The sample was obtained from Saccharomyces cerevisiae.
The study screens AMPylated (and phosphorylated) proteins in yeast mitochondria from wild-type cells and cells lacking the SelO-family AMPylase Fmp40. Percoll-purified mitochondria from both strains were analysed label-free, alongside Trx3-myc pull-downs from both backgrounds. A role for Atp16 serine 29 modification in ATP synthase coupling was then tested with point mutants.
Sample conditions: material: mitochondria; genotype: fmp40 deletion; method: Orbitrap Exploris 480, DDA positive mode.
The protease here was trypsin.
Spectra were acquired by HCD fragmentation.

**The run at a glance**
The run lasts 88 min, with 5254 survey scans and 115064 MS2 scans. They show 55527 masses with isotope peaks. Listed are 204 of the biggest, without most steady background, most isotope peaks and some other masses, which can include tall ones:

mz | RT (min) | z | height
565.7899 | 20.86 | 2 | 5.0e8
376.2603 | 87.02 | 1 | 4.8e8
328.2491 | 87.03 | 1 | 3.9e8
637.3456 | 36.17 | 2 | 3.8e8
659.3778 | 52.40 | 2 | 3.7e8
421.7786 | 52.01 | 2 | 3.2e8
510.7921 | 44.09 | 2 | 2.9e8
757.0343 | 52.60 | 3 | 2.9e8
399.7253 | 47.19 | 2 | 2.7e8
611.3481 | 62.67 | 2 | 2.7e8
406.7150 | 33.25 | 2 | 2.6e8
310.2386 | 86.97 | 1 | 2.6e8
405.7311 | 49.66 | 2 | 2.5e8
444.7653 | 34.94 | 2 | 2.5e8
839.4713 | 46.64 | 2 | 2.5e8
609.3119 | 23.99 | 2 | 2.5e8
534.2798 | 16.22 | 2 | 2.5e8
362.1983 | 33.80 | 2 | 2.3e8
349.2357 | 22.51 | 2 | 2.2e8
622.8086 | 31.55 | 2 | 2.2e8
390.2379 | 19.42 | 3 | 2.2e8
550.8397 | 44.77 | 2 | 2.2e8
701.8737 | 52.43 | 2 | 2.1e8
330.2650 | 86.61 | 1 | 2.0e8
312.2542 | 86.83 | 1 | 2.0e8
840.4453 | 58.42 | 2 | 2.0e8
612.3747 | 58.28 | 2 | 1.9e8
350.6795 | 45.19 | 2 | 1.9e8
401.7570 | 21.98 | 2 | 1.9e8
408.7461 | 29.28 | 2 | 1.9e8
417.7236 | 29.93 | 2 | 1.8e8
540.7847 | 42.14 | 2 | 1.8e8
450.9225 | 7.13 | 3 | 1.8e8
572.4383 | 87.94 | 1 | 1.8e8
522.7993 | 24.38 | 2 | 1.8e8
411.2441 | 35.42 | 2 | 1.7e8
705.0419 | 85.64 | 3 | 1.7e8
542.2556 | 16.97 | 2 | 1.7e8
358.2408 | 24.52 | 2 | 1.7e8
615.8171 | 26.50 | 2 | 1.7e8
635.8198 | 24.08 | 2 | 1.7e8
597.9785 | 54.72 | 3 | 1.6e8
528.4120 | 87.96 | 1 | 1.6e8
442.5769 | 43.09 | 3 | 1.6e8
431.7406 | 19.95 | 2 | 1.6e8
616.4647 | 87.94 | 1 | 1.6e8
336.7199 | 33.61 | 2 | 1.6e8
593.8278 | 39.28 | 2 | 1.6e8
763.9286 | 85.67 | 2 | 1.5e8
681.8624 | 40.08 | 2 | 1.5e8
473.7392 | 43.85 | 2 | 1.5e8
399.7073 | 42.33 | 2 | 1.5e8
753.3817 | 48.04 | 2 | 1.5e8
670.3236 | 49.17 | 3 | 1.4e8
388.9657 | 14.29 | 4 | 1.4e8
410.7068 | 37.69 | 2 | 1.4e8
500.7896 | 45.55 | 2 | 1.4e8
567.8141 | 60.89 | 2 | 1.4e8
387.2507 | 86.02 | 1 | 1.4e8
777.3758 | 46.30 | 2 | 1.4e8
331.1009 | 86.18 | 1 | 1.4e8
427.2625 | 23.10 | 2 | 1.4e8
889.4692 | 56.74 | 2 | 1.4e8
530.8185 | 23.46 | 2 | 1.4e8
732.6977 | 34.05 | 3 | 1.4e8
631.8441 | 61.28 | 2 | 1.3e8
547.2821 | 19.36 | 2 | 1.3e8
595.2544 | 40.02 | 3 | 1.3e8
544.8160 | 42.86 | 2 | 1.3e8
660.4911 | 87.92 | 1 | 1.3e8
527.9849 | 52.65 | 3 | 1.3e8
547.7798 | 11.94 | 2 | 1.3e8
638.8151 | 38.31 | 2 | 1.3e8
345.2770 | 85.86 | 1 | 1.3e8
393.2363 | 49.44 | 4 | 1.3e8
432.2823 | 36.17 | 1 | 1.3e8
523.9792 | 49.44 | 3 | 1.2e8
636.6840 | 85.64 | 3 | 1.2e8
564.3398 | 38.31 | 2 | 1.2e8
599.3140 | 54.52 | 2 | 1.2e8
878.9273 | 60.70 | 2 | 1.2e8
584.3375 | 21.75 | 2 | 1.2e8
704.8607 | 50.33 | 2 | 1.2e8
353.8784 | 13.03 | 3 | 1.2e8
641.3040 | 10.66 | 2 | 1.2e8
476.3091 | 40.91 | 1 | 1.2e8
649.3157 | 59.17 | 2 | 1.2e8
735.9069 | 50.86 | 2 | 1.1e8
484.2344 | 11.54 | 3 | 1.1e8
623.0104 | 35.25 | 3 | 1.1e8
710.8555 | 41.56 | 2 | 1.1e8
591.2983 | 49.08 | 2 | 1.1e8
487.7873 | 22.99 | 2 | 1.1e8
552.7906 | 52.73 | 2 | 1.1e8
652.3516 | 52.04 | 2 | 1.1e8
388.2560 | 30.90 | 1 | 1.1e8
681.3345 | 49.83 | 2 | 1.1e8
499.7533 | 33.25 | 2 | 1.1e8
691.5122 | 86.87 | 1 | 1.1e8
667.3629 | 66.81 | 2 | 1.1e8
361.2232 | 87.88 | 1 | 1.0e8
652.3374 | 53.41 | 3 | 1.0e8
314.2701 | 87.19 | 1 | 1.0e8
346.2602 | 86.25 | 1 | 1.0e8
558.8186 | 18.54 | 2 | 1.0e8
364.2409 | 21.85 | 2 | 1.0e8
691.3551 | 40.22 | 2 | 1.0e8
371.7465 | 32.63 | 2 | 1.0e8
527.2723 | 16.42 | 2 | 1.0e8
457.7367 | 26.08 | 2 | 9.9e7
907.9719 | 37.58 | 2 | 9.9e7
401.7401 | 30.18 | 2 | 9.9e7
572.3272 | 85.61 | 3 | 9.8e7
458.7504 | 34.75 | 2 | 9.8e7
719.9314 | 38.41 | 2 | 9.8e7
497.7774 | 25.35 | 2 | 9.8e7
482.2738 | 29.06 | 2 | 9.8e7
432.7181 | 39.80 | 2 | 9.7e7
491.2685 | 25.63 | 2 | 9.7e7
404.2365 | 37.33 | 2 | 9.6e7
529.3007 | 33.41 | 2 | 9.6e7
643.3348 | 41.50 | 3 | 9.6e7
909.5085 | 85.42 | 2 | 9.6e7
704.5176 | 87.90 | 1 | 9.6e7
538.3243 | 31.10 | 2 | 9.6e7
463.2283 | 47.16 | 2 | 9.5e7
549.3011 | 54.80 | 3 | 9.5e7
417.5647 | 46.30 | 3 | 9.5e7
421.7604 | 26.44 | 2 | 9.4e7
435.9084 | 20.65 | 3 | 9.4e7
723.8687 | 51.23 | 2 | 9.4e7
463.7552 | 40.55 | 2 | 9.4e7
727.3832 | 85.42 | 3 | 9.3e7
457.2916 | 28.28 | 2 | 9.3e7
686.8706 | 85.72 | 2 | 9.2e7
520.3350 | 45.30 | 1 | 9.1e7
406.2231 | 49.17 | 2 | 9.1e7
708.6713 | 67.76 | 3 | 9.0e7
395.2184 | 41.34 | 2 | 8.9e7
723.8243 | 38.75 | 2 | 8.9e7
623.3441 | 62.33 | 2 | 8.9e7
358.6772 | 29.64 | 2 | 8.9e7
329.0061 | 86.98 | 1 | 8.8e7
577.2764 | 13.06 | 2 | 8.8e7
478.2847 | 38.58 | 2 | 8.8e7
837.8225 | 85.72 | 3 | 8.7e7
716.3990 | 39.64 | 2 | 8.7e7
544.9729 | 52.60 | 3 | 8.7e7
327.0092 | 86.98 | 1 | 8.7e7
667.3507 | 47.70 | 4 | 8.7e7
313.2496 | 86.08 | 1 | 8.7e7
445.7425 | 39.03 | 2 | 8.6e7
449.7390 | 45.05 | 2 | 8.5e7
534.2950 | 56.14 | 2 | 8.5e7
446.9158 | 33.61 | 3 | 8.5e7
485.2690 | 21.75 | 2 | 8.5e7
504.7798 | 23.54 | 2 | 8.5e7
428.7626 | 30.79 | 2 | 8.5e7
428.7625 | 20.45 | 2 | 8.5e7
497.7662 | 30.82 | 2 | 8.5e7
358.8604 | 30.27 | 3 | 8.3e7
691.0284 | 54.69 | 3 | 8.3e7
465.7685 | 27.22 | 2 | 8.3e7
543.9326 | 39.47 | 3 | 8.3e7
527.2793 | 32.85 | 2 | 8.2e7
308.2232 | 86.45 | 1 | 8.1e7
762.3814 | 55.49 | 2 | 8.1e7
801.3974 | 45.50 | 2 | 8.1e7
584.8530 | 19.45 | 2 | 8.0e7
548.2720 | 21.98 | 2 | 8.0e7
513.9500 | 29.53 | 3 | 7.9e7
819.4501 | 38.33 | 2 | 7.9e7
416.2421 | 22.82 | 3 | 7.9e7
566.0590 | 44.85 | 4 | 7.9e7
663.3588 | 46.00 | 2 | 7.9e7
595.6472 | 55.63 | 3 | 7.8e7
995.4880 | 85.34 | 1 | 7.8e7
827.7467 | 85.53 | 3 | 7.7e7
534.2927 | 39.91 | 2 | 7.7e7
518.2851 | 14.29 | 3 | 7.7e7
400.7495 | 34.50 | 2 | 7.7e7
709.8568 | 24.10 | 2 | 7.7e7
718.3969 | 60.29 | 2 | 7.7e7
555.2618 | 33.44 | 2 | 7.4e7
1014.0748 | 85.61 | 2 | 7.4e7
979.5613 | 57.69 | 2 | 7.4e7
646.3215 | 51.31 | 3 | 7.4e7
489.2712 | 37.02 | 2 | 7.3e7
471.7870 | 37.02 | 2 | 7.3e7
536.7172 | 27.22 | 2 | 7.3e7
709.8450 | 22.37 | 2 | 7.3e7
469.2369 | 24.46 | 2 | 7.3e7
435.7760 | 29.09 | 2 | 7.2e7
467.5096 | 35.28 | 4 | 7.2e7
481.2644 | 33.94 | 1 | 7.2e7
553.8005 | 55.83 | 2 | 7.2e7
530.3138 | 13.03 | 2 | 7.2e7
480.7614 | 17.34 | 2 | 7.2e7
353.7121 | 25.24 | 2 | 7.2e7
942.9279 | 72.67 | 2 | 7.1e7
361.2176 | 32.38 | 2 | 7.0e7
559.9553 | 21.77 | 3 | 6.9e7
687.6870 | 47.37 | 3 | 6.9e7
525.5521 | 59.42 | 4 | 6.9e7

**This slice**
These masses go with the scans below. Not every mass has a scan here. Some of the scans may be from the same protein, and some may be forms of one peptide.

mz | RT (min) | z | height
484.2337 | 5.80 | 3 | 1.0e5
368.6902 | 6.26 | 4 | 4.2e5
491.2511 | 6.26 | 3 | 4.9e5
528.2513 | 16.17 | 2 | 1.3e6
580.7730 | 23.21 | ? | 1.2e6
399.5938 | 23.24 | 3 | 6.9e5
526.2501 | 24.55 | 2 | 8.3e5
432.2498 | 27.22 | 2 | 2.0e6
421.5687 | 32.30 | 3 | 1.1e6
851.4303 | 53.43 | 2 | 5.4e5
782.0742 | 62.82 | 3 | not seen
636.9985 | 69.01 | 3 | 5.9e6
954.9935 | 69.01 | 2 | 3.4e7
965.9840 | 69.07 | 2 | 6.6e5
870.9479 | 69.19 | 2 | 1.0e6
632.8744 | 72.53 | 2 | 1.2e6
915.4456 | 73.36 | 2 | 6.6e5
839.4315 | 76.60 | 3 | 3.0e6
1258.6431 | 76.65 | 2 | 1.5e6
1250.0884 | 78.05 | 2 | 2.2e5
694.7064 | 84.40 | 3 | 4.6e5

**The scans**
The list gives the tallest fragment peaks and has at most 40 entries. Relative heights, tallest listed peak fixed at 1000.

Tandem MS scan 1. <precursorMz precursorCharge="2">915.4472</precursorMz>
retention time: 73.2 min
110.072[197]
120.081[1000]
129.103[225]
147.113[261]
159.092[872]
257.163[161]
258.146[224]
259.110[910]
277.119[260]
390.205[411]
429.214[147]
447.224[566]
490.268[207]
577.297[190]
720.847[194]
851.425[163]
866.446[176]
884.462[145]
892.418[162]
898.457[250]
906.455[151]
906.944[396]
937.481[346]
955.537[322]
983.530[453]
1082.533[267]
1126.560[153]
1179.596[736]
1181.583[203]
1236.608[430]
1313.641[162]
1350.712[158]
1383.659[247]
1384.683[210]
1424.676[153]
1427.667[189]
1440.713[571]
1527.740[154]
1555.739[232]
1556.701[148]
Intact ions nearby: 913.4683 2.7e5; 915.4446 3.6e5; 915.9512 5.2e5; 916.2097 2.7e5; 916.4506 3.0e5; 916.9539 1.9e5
Matched peaks: none made
Plausible peptides: unassigned

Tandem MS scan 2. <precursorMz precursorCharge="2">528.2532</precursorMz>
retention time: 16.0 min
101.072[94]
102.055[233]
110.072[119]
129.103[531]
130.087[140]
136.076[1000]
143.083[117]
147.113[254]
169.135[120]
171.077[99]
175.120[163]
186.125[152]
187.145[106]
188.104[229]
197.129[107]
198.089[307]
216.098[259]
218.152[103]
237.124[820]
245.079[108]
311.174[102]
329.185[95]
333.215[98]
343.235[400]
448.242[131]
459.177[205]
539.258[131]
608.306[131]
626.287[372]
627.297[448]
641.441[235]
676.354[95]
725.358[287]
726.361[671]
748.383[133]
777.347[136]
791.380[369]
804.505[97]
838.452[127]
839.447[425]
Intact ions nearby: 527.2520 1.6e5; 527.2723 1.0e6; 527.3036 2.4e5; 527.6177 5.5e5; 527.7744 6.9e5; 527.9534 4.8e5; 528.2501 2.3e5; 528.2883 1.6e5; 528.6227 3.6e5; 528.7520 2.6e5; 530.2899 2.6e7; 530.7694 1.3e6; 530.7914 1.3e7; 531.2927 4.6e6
Matched peaks: 136.076 -> imm. Y; 237.124 -> a2; 129.103 -> y1-H2O; 791.380 -> y7; 147.113 -> y1; 102.055 -> imm. E; 459.177 -> DEVD internal; 130.087 -> y1-NH3; 448.242 -> y4; 333.215 -> y3; 676.354 -> y6
Plausible peptides: {"TYDEVDVSK": 0.99}

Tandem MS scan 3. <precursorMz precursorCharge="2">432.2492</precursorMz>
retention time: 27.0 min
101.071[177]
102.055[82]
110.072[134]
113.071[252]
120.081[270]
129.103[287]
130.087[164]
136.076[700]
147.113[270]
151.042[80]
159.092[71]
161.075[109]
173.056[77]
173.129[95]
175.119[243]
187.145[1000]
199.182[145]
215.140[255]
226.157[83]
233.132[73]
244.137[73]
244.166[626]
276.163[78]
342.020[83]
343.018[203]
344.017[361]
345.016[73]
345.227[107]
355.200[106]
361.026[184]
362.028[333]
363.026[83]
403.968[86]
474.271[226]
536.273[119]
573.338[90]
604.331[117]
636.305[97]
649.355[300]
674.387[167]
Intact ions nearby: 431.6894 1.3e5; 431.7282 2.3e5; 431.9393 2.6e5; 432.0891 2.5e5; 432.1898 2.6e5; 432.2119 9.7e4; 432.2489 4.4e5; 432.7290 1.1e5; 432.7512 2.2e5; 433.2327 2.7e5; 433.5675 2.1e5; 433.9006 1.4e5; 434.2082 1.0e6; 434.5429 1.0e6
Matched peaks: 187.145 -> a2; 136.076 -> imm. Y; 244.166 -> y2; 649.355 -> y5; 129.103 -> y1-H2O; 147.113 -> y1; 215.140 -> b2; 130.087 -> y1-NH3; 536.273 -> y4; 355.200 -> y3-H2O; 226.157 -> y2-H2O; 102.055 -> imm. E
Plausible peptides: {"TLIYEPK": 0.90}

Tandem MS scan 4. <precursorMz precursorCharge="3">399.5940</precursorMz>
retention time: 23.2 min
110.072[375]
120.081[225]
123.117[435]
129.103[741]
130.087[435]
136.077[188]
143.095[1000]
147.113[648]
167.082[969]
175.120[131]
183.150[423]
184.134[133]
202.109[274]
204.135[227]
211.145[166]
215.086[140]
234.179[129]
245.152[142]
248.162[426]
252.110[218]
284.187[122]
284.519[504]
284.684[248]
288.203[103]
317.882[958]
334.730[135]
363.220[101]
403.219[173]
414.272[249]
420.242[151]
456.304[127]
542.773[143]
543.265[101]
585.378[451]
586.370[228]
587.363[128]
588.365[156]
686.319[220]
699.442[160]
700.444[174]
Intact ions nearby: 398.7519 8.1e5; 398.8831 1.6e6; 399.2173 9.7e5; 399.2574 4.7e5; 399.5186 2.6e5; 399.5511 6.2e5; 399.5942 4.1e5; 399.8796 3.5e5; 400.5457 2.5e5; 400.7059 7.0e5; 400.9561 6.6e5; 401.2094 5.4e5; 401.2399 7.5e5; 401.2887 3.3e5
Matched peaks: none made
Plausible peptides: not identified

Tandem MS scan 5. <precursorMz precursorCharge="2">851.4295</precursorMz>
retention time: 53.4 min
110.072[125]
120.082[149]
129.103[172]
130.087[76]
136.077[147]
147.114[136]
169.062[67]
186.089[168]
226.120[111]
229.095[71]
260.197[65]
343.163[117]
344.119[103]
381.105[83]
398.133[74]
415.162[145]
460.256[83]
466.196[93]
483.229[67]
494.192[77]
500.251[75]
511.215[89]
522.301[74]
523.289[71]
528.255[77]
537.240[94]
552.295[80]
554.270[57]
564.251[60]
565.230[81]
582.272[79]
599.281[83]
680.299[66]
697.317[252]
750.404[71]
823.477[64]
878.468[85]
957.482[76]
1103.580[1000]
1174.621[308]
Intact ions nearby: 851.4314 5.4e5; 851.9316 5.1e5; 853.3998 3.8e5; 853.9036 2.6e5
Matched peaks: 1103.580 -> y9; 1174.621 -> y10; 697.317 -> PQENLD internal; 129.103 -> y1-H2O; 186.089 -> b2; 120.082 -> imm. F; 415.162 -> b4; 147.114 -> y1; 343.163 -> NDL internal; 226.120 -> PQ internal; 511.215 -> b5-NH3; 878.468 -> y7; 599.281 -> b6; 552.295 -> y9 2+; 130.087 -> y1-NH3; 522.301 -> y4; 398.133 -> b4-NH3; 229.095 -> NN internal; 169.062 -> b2-NH3; 260.197 -> y2
Plausible peptides: {"ANNDLAPQENLDFIK": 0.99}

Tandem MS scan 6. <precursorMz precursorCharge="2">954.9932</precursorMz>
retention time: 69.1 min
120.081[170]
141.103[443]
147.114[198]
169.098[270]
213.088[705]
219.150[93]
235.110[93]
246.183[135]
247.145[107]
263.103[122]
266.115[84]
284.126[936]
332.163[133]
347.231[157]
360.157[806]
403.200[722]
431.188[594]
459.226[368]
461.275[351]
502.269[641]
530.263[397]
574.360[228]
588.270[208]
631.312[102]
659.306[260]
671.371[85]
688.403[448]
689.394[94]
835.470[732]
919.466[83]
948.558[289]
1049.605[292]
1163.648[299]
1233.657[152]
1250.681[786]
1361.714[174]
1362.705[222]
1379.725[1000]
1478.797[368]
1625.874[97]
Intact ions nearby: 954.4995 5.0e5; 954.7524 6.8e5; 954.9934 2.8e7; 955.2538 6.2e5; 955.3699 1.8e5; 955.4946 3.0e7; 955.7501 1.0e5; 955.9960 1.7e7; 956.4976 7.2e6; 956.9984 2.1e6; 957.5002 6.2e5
Matched peaks: 1379.725 -> y12; 284.126 -> b3; 360.157 -> PDF internal; 1250.681 -> y11; 835.470 -> y7; 213.088 -> PD internal; 502.269 -> a5; 688.403 -> y6; 141.103 -> a2; 530.263 -> b5; 1478.797 -> y13; 459.226 -> PDFV internal; 461.275 -> y4; 1163.648 -> y10; 1049.605 -> y9; 948.558 -> y8; 169.098 -> b2; 659.306 -> b6; 574.360 -> y5; 1362.705 -> y12-NH3; 588.270 -> PDFVE internal; 147.114 -> y1; 1361.714 -> y12-H2O; 120.081 -> imm. F; 347.231 -> y3; 1233.657 -> y11-NH3; 246.183 -> y2; 263.103 -> DF internal; 247.145 -> FV internal; 631.312 -> a6; 1625.874 -> y14; 235.110 -> DF-CO internal; 219.150 -> FV-CO internal; 671.371 -> y6-NH3; 266.115 -> b3-H2O
Plausible peptides: {"APDFVESNTIFNLNTVK": 0.99}

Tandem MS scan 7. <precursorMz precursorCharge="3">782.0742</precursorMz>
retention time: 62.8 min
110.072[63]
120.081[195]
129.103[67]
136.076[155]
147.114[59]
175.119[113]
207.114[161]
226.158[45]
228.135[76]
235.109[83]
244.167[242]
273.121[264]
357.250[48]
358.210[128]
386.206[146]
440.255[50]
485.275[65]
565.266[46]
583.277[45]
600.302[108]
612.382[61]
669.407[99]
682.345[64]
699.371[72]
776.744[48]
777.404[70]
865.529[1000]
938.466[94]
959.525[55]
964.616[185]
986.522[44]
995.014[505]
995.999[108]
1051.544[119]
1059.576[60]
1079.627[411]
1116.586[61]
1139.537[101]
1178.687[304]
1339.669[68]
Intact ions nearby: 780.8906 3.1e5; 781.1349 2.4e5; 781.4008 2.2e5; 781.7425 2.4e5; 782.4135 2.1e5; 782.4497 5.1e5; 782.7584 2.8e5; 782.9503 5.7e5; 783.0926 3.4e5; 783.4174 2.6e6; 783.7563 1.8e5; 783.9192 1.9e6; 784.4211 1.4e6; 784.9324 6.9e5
Matched peaks: 273.121 -> y2-NH3; 120.081 -> imm. F; 207.114 -> a2; 386.206 -> y3-NH3; 175.119 -> y1; 235.109 -> b2; 228.135 -> IGG internal; 777.404 -> y14 2+; 1339.669 -> y12; 110.072 -> imm. H
Plausible peptides: {"SFLQNTVTLSIGGHNEIEIDR via the M+1 peak": 0.80, "something unlisted": 0.20}

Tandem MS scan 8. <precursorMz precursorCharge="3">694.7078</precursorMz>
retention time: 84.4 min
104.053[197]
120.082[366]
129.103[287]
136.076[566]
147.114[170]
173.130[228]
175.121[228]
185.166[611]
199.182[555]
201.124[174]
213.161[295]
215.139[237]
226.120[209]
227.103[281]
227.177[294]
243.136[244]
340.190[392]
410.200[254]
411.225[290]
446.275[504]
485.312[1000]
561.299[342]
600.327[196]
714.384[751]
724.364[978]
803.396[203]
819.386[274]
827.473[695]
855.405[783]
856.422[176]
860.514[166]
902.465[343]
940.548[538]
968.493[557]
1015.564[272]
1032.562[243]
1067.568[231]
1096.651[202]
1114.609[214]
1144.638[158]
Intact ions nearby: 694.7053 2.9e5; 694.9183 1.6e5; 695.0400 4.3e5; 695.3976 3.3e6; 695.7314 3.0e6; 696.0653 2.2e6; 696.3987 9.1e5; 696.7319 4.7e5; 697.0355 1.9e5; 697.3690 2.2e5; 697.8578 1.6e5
Matched peaks: 724.364 -> y6; 855.405 -> y7; 185.166 -> a2; 136.076 -> imm. Y; 968.493 -> y8; 446.275 -> y4; 902.465 -> b8; 561.299 -> y5; 213.161 -> b2; 1015.564 -> b9; 215.139 -> TL internal; 1067.568 -> y9; 173.130 -> SI-CO internal; 175.121 -> y1; 1114.609 -> b10; 104.053 -> imm. M; 201.124 -> SI internal
Plausible peptides: {"LVSIDKDMLVLMYDGTLR": 0.99}
Apparently also in the isolation window: ILPEIASTYGVLLNDPQLK, charge 3, m/z 695.40; its peaks: 147.114 -> y1; 227.177 -> b2; 485.312 -> y4; 714.384 -> y6; 940.548 -> y8; 1144.638 -> b11

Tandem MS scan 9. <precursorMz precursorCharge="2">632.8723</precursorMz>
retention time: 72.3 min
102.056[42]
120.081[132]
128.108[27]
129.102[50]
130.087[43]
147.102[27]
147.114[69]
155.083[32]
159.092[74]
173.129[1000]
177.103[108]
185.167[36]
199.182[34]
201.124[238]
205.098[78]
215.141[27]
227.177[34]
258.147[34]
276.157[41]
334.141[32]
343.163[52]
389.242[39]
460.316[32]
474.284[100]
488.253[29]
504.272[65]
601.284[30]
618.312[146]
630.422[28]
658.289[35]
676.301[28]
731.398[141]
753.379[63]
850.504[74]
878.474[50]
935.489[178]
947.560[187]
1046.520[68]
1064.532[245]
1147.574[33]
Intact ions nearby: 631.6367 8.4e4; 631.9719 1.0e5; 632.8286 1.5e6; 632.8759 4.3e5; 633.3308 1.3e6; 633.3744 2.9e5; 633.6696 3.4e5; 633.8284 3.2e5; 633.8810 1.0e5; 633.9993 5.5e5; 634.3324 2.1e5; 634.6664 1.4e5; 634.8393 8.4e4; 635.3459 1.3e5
Matched peaks: 947.560 -> y9; 120.081 -> imm. F; 177.103 -> a2; 474.284 -> y9 2+; 205.098 -> b2; 850.504 -> y8; 147.114 -> y1; 129.102 -> y1-H2O; 130.087 -> y1-NH3; 258.147 -> GIS internal; 460.316 -> y4; 488.253 -> PGYGI internal; 630.422 -> y6
Plausible peptides: {"GFIPGYGISLLK": 0.99}
Apparently also in the isolation window: SIEGFLNDLEK, charge 2, m/z 632.83; its peaks: 201.124 -> b2; 276.157 -> y2; 389.242 -> y3; 504.272 -> y4; 618.312 -> y5; 731.398 -> y6; 935.489 -> y8; 1064.532 -> y9

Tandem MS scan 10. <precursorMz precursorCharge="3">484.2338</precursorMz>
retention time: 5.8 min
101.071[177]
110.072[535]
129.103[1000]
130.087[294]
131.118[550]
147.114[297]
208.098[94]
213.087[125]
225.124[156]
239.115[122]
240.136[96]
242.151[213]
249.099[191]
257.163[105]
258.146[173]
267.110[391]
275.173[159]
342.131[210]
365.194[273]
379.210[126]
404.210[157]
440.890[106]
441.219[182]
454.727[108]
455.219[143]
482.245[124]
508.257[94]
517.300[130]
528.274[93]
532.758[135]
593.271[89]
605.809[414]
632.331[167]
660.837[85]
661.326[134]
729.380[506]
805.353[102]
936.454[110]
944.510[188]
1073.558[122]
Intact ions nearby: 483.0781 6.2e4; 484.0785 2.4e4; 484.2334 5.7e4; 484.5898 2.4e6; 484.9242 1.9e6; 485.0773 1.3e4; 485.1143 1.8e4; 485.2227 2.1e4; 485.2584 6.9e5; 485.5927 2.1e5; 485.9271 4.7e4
Matched peaks: 110.072 -> imm. H; 729.380 -> y5; 605.809 -> y9 2+; 365.194 -> y5 2+; 944.510 -> y7; 101.071 -> imm. Q; 404.210 -> y9 3+; 661.326 -> y10-H2O 2+; 213.087 -> a2; 1073.558 -> y8; 528.274 -> y8-H2O 2+
Plausible peptides: {"[Gln->pyro-Glu]-QEHEKSIMYFR": 0.90}

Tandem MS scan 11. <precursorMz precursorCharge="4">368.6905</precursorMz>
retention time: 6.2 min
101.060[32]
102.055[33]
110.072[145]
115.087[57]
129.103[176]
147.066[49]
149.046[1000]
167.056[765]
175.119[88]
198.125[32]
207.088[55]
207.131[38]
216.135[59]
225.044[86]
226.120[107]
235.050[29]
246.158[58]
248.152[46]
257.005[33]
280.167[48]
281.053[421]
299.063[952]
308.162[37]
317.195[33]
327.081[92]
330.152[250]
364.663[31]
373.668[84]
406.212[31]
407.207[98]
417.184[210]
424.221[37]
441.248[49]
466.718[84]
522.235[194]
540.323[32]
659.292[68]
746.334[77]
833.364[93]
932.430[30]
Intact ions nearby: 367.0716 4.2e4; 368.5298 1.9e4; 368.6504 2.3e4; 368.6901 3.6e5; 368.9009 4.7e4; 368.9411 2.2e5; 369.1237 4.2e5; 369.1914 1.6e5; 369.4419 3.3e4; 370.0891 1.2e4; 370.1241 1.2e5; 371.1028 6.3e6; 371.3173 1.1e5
Matched peaks: 330.152 -> y5 2+; 417.184 -> y7 2+; 522.235 -> y4; 110.072 -> imm. H; 407.207 -> y3; 833.364 -> y7; 175.119 -> y1; 373.668 -> y6 2+; 466.718 -> y8 2+; 746.334 -> y6; 659.292 -> y5; 216.135 -> b2; 441.248 -> b4; 424.221 -> b4-NH3; 198.125 -> b2-H2O; 540.323 -> b5; 364.663 -> y6-H2O 2+; 932.430 -> y8
Plausible peptides: {"SKPQVVSSHDTMR": 0.99}

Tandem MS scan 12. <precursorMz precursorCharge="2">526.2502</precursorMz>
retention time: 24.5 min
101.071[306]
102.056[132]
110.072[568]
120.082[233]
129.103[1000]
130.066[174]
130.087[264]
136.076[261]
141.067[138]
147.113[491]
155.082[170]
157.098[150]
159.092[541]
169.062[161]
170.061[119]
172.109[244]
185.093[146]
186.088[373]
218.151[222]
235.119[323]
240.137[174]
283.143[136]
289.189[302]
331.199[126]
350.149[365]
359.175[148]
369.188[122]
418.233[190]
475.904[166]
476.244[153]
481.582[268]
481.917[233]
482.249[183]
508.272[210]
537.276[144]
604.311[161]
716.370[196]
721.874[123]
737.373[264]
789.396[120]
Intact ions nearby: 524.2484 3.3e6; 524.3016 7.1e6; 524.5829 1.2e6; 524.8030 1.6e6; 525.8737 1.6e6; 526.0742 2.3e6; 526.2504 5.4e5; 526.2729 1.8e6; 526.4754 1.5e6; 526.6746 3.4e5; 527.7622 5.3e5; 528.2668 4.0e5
Matched peaks: 129.103 -> y1-H2O; 147.113 -> y1; 186.088 -> b2; 130.087 -> y1-NH3; 737.373 -> y6; 120.082 -> imm. F; 169.062 -> b2-NH3; 102.056 -> imm. E; 369.188 -> y6 2+
Plausible peptides: {"ANEPNFMTK": 0.90}

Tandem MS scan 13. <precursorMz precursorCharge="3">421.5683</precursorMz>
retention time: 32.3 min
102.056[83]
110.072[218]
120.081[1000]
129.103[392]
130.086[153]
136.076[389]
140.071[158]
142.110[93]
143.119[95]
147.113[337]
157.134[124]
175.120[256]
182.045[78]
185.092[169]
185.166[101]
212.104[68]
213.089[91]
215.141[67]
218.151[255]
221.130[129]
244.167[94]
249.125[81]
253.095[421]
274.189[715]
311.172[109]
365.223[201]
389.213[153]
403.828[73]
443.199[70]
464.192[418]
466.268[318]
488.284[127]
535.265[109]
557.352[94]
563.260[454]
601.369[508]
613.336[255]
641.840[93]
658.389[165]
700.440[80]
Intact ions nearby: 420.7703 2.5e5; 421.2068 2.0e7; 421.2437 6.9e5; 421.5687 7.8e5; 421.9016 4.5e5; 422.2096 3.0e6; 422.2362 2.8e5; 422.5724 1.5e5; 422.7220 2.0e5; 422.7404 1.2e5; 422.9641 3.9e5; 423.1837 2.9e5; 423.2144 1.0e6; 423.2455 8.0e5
Matched peaks: 274.189 -> y2; 601.369 -> y5; 563.260 -> b5; 253.095 -> b2; 464.192 -> b4; 175.120 -> y1; 110.072 -> imm. H; 389.213 -> y3; 488.284 -> y4; 535.265 -> a5; 311.172 -> PNV internal; 700.440 -> y6
Plausible peptides: {"HDPNVVLVDVR": 0.99}

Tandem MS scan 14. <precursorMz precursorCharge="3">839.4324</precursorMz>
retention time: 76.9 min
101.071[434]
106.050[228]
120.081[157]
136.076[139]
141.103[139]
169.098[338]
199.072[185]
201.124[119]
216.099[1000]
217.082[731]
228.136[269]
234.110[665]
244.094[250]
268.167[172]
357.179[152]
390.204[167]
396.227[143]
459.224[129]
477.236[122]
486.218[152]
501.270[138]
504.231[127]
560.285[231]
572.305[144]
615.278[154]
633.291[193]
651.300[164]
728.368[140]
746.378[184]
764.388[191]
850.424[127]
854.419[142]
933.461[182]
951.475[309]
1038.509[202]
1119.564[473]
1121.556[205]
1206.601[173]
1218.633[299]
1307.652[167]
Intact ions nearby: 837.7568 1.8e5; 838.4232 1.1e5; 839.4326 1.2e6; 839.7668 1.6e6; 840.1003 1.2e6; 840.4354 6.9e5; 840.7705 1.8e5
Matched peaks: 216.099 -> y2-H2O; 217.082 -> y2-NH3; 234.110 -> y2; 101.071 -> imm. Q; 169.098 -> PA internal; 228.136 -> VQ internal; 244.094 -> b3-H2O; 106.050 -> y1; 633.291 -> b6-H2O; 764.388 -> b7; 746.378 -> b7-H2O; 1206.601 -> y23-NH3 2+; 268.167 -> PAV internal; 390.204 -> IEF internal; 651.300 -> b6; 120.081 -> imm. F; 357.179 -> b4-H2O; 486.218 -> b5-H2O; 396.227 -> PAVQ internal; 141.103 -> PA-CO internal; 501.270 -> y5; 504.231 -> b5; 477.236 -> SIEF internal; 201.124 -> SI internal
Plausible peptides: {"SSSIEFLLTSPPAVHSFNTPAVQS": 0.90}

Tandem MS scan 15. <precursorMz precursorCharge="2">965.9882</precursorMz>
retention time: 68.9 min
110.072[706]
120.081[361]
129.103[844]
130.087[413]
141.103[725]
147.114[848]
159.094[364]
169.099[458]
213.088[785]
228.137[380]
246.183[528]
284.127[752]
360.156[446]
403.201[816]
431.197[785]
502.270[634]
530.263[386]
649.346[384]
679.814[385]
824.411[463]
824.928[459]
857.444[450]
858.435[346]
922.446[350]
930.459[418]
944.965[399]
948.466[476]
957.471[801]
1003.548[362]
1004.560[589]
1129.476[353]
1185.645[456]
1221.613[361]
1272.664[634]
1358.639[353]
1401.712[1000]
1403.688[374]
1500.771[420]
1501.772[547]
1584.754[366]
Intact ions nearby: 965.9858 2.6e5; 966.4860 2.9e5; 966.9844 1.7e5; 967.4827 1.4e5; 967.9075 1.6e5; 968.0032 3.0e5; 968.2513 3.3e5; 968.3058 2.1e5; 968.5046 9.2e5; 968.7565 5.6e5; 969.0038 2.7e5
Matched peaks: none made
Plausible peptides: no reliable match

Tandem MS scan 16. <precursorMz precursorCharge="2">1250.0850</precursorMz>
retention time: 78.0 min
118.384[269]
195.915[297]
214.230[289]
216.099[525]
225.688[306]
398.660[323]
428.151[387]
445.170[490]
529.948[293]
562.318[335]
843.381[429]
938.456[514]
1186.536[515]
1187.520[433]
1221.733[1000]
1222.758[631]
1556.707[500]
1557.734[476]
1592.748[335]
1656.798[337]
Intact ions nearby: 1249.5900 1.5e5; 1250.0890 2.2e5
Matched peaks: 216.099 -> b2; 1186.536 -> y11; 938.456 -> y9; 1556.707 -> y14; 445.170 -> b4; 843.381 -> b8; 428.151 -> b4-NH3; 562.318 -> y5
Plausible peptides: {"SQNDVDALVEQLTM[Oxidation]SSSDSQSIK via the M+1 peak": 0.90}

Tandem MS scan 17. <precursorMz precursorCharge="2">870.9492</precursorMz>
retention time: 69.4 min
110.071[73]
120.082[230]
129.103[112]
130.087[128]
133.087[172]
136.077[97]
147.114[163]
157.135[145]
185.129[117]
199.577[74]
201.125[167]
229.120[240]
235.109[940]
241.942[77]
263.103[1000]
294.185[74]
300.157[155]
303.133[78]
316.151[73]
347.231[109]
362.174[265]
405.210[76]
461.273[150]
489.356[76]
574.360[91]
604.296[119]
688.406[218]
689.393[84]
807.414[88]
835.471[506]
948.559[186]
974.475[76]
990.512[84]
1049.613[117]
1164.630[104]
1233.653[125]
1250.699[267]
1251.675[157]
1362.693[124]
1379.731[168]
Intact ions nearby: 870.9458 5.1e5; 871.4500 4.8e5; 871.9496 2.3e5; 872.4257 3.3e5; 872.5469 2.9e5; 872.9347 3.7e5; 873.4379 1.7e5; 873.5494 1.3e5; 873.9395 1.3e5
Relative to scan 6, the neutral mass is about 168.09 Da lighter. The peaks in common include scan 6's y4, y5, y6, y7, y8, y9, y11 and y12. Shifted by that mass: that scan's b5 to 362.174 (b3 here).
Matched peaks: 263.103 -> b2; 235.109 -> a2; 835.471 -> y7; 1250.699 -> y11; 362.174 -> b3; 229.120 -> VE internal; 120.082 -> imm. F; 688.406 -> y6; 948.559 -> y8; 1379.731 -> y12; 201.125 -> TV internal; 147.114 -> y1; 461.273 -> y4; 130.087 -> y1-NH3; 1233.653 -> y11-NH3; 1362.693 -> y12-NH3; 1049.613 -> y9; 129.103 -> y1-H2O; 347.231 -> y3; 574.360 -> y5; 303.133 -> SNT internal; 316.151 -> VES internal
Plausible peptides: {"DFVESNTIFNLNTVK": 0.99}

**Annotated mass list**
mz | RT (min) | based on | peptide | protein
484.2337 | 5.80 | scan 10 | [Gln->pyro-Glu]-QEHEKSIMYFR | CDC23
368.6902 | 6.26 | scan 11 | SKPQVVSSHDTMR | TCM62
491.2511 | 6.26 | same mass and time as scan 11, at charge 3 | SKPQVVSSHDTMR | TCM62
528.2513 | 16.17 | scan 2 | TYDEVDVSK | TCM62
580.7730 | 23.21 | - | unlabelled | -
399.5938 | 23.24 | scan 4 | unlabelled | -
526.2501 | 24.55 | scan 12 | ANEPNFMTK | TCM62
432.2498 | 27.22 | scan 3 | TLIYEPK | TCM62
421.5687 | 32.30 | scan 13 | HDPNVVLVDVR | RDL1
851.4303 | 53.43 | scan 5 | ANNDLAPQENLDFIK | TCM62
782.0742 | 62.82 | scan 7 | SFLQNTVTLSIGGHNEIEIDR via the M+1 peak (uncertain) | TCM62, if the peptide is right
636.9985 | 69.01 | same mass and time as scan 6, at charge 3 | APDFVESNTIFNLNTVK | COX1
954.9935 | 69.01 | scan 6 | APDFVESNTIFNLNTVK | COX1
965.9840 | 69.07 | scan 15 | unlabelled | -
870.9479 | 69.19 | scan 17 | DFVESNTIFNLNTVK | COX1
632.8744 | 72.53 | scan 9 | GFIPGYGISLLK | TCM62
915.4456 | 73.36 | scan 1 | unlabelled | -
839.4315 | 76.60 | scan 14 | SSSIEFLLTSPPAVHSFNTPAVQS | COX1
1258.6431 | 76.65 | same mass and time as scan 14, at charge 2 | SSSIEFLLTSPPAVHSFNTPAVQS | COX1
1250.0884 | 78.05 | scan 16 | SQNDVDALVEQLTM[Oxidation]SSSDSQSIK via the M+1 peak | TCM62
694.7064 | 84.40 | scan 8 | LVSIDKDMLVLMYDGTLR | TCM62

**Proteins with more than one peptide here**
- Scans 2, 3, 5, 8, 9, 11, 12 and 16: 8 peptides of Mitochondrial chaperone TCM62 (TCM62, P38228). These scans cover residues 56-62, 65-77, 170-192, 216-224, 250-267, 327-341, 442-453 and 463-471 of its 572 residues. Scan 7 may belong here too.
- Scans 6, 14 and 17: 3 peptides of Cytochrome c oxidase subunit 1 (COX1, P00401). These scans cover residues 494-534 of its 534 residues.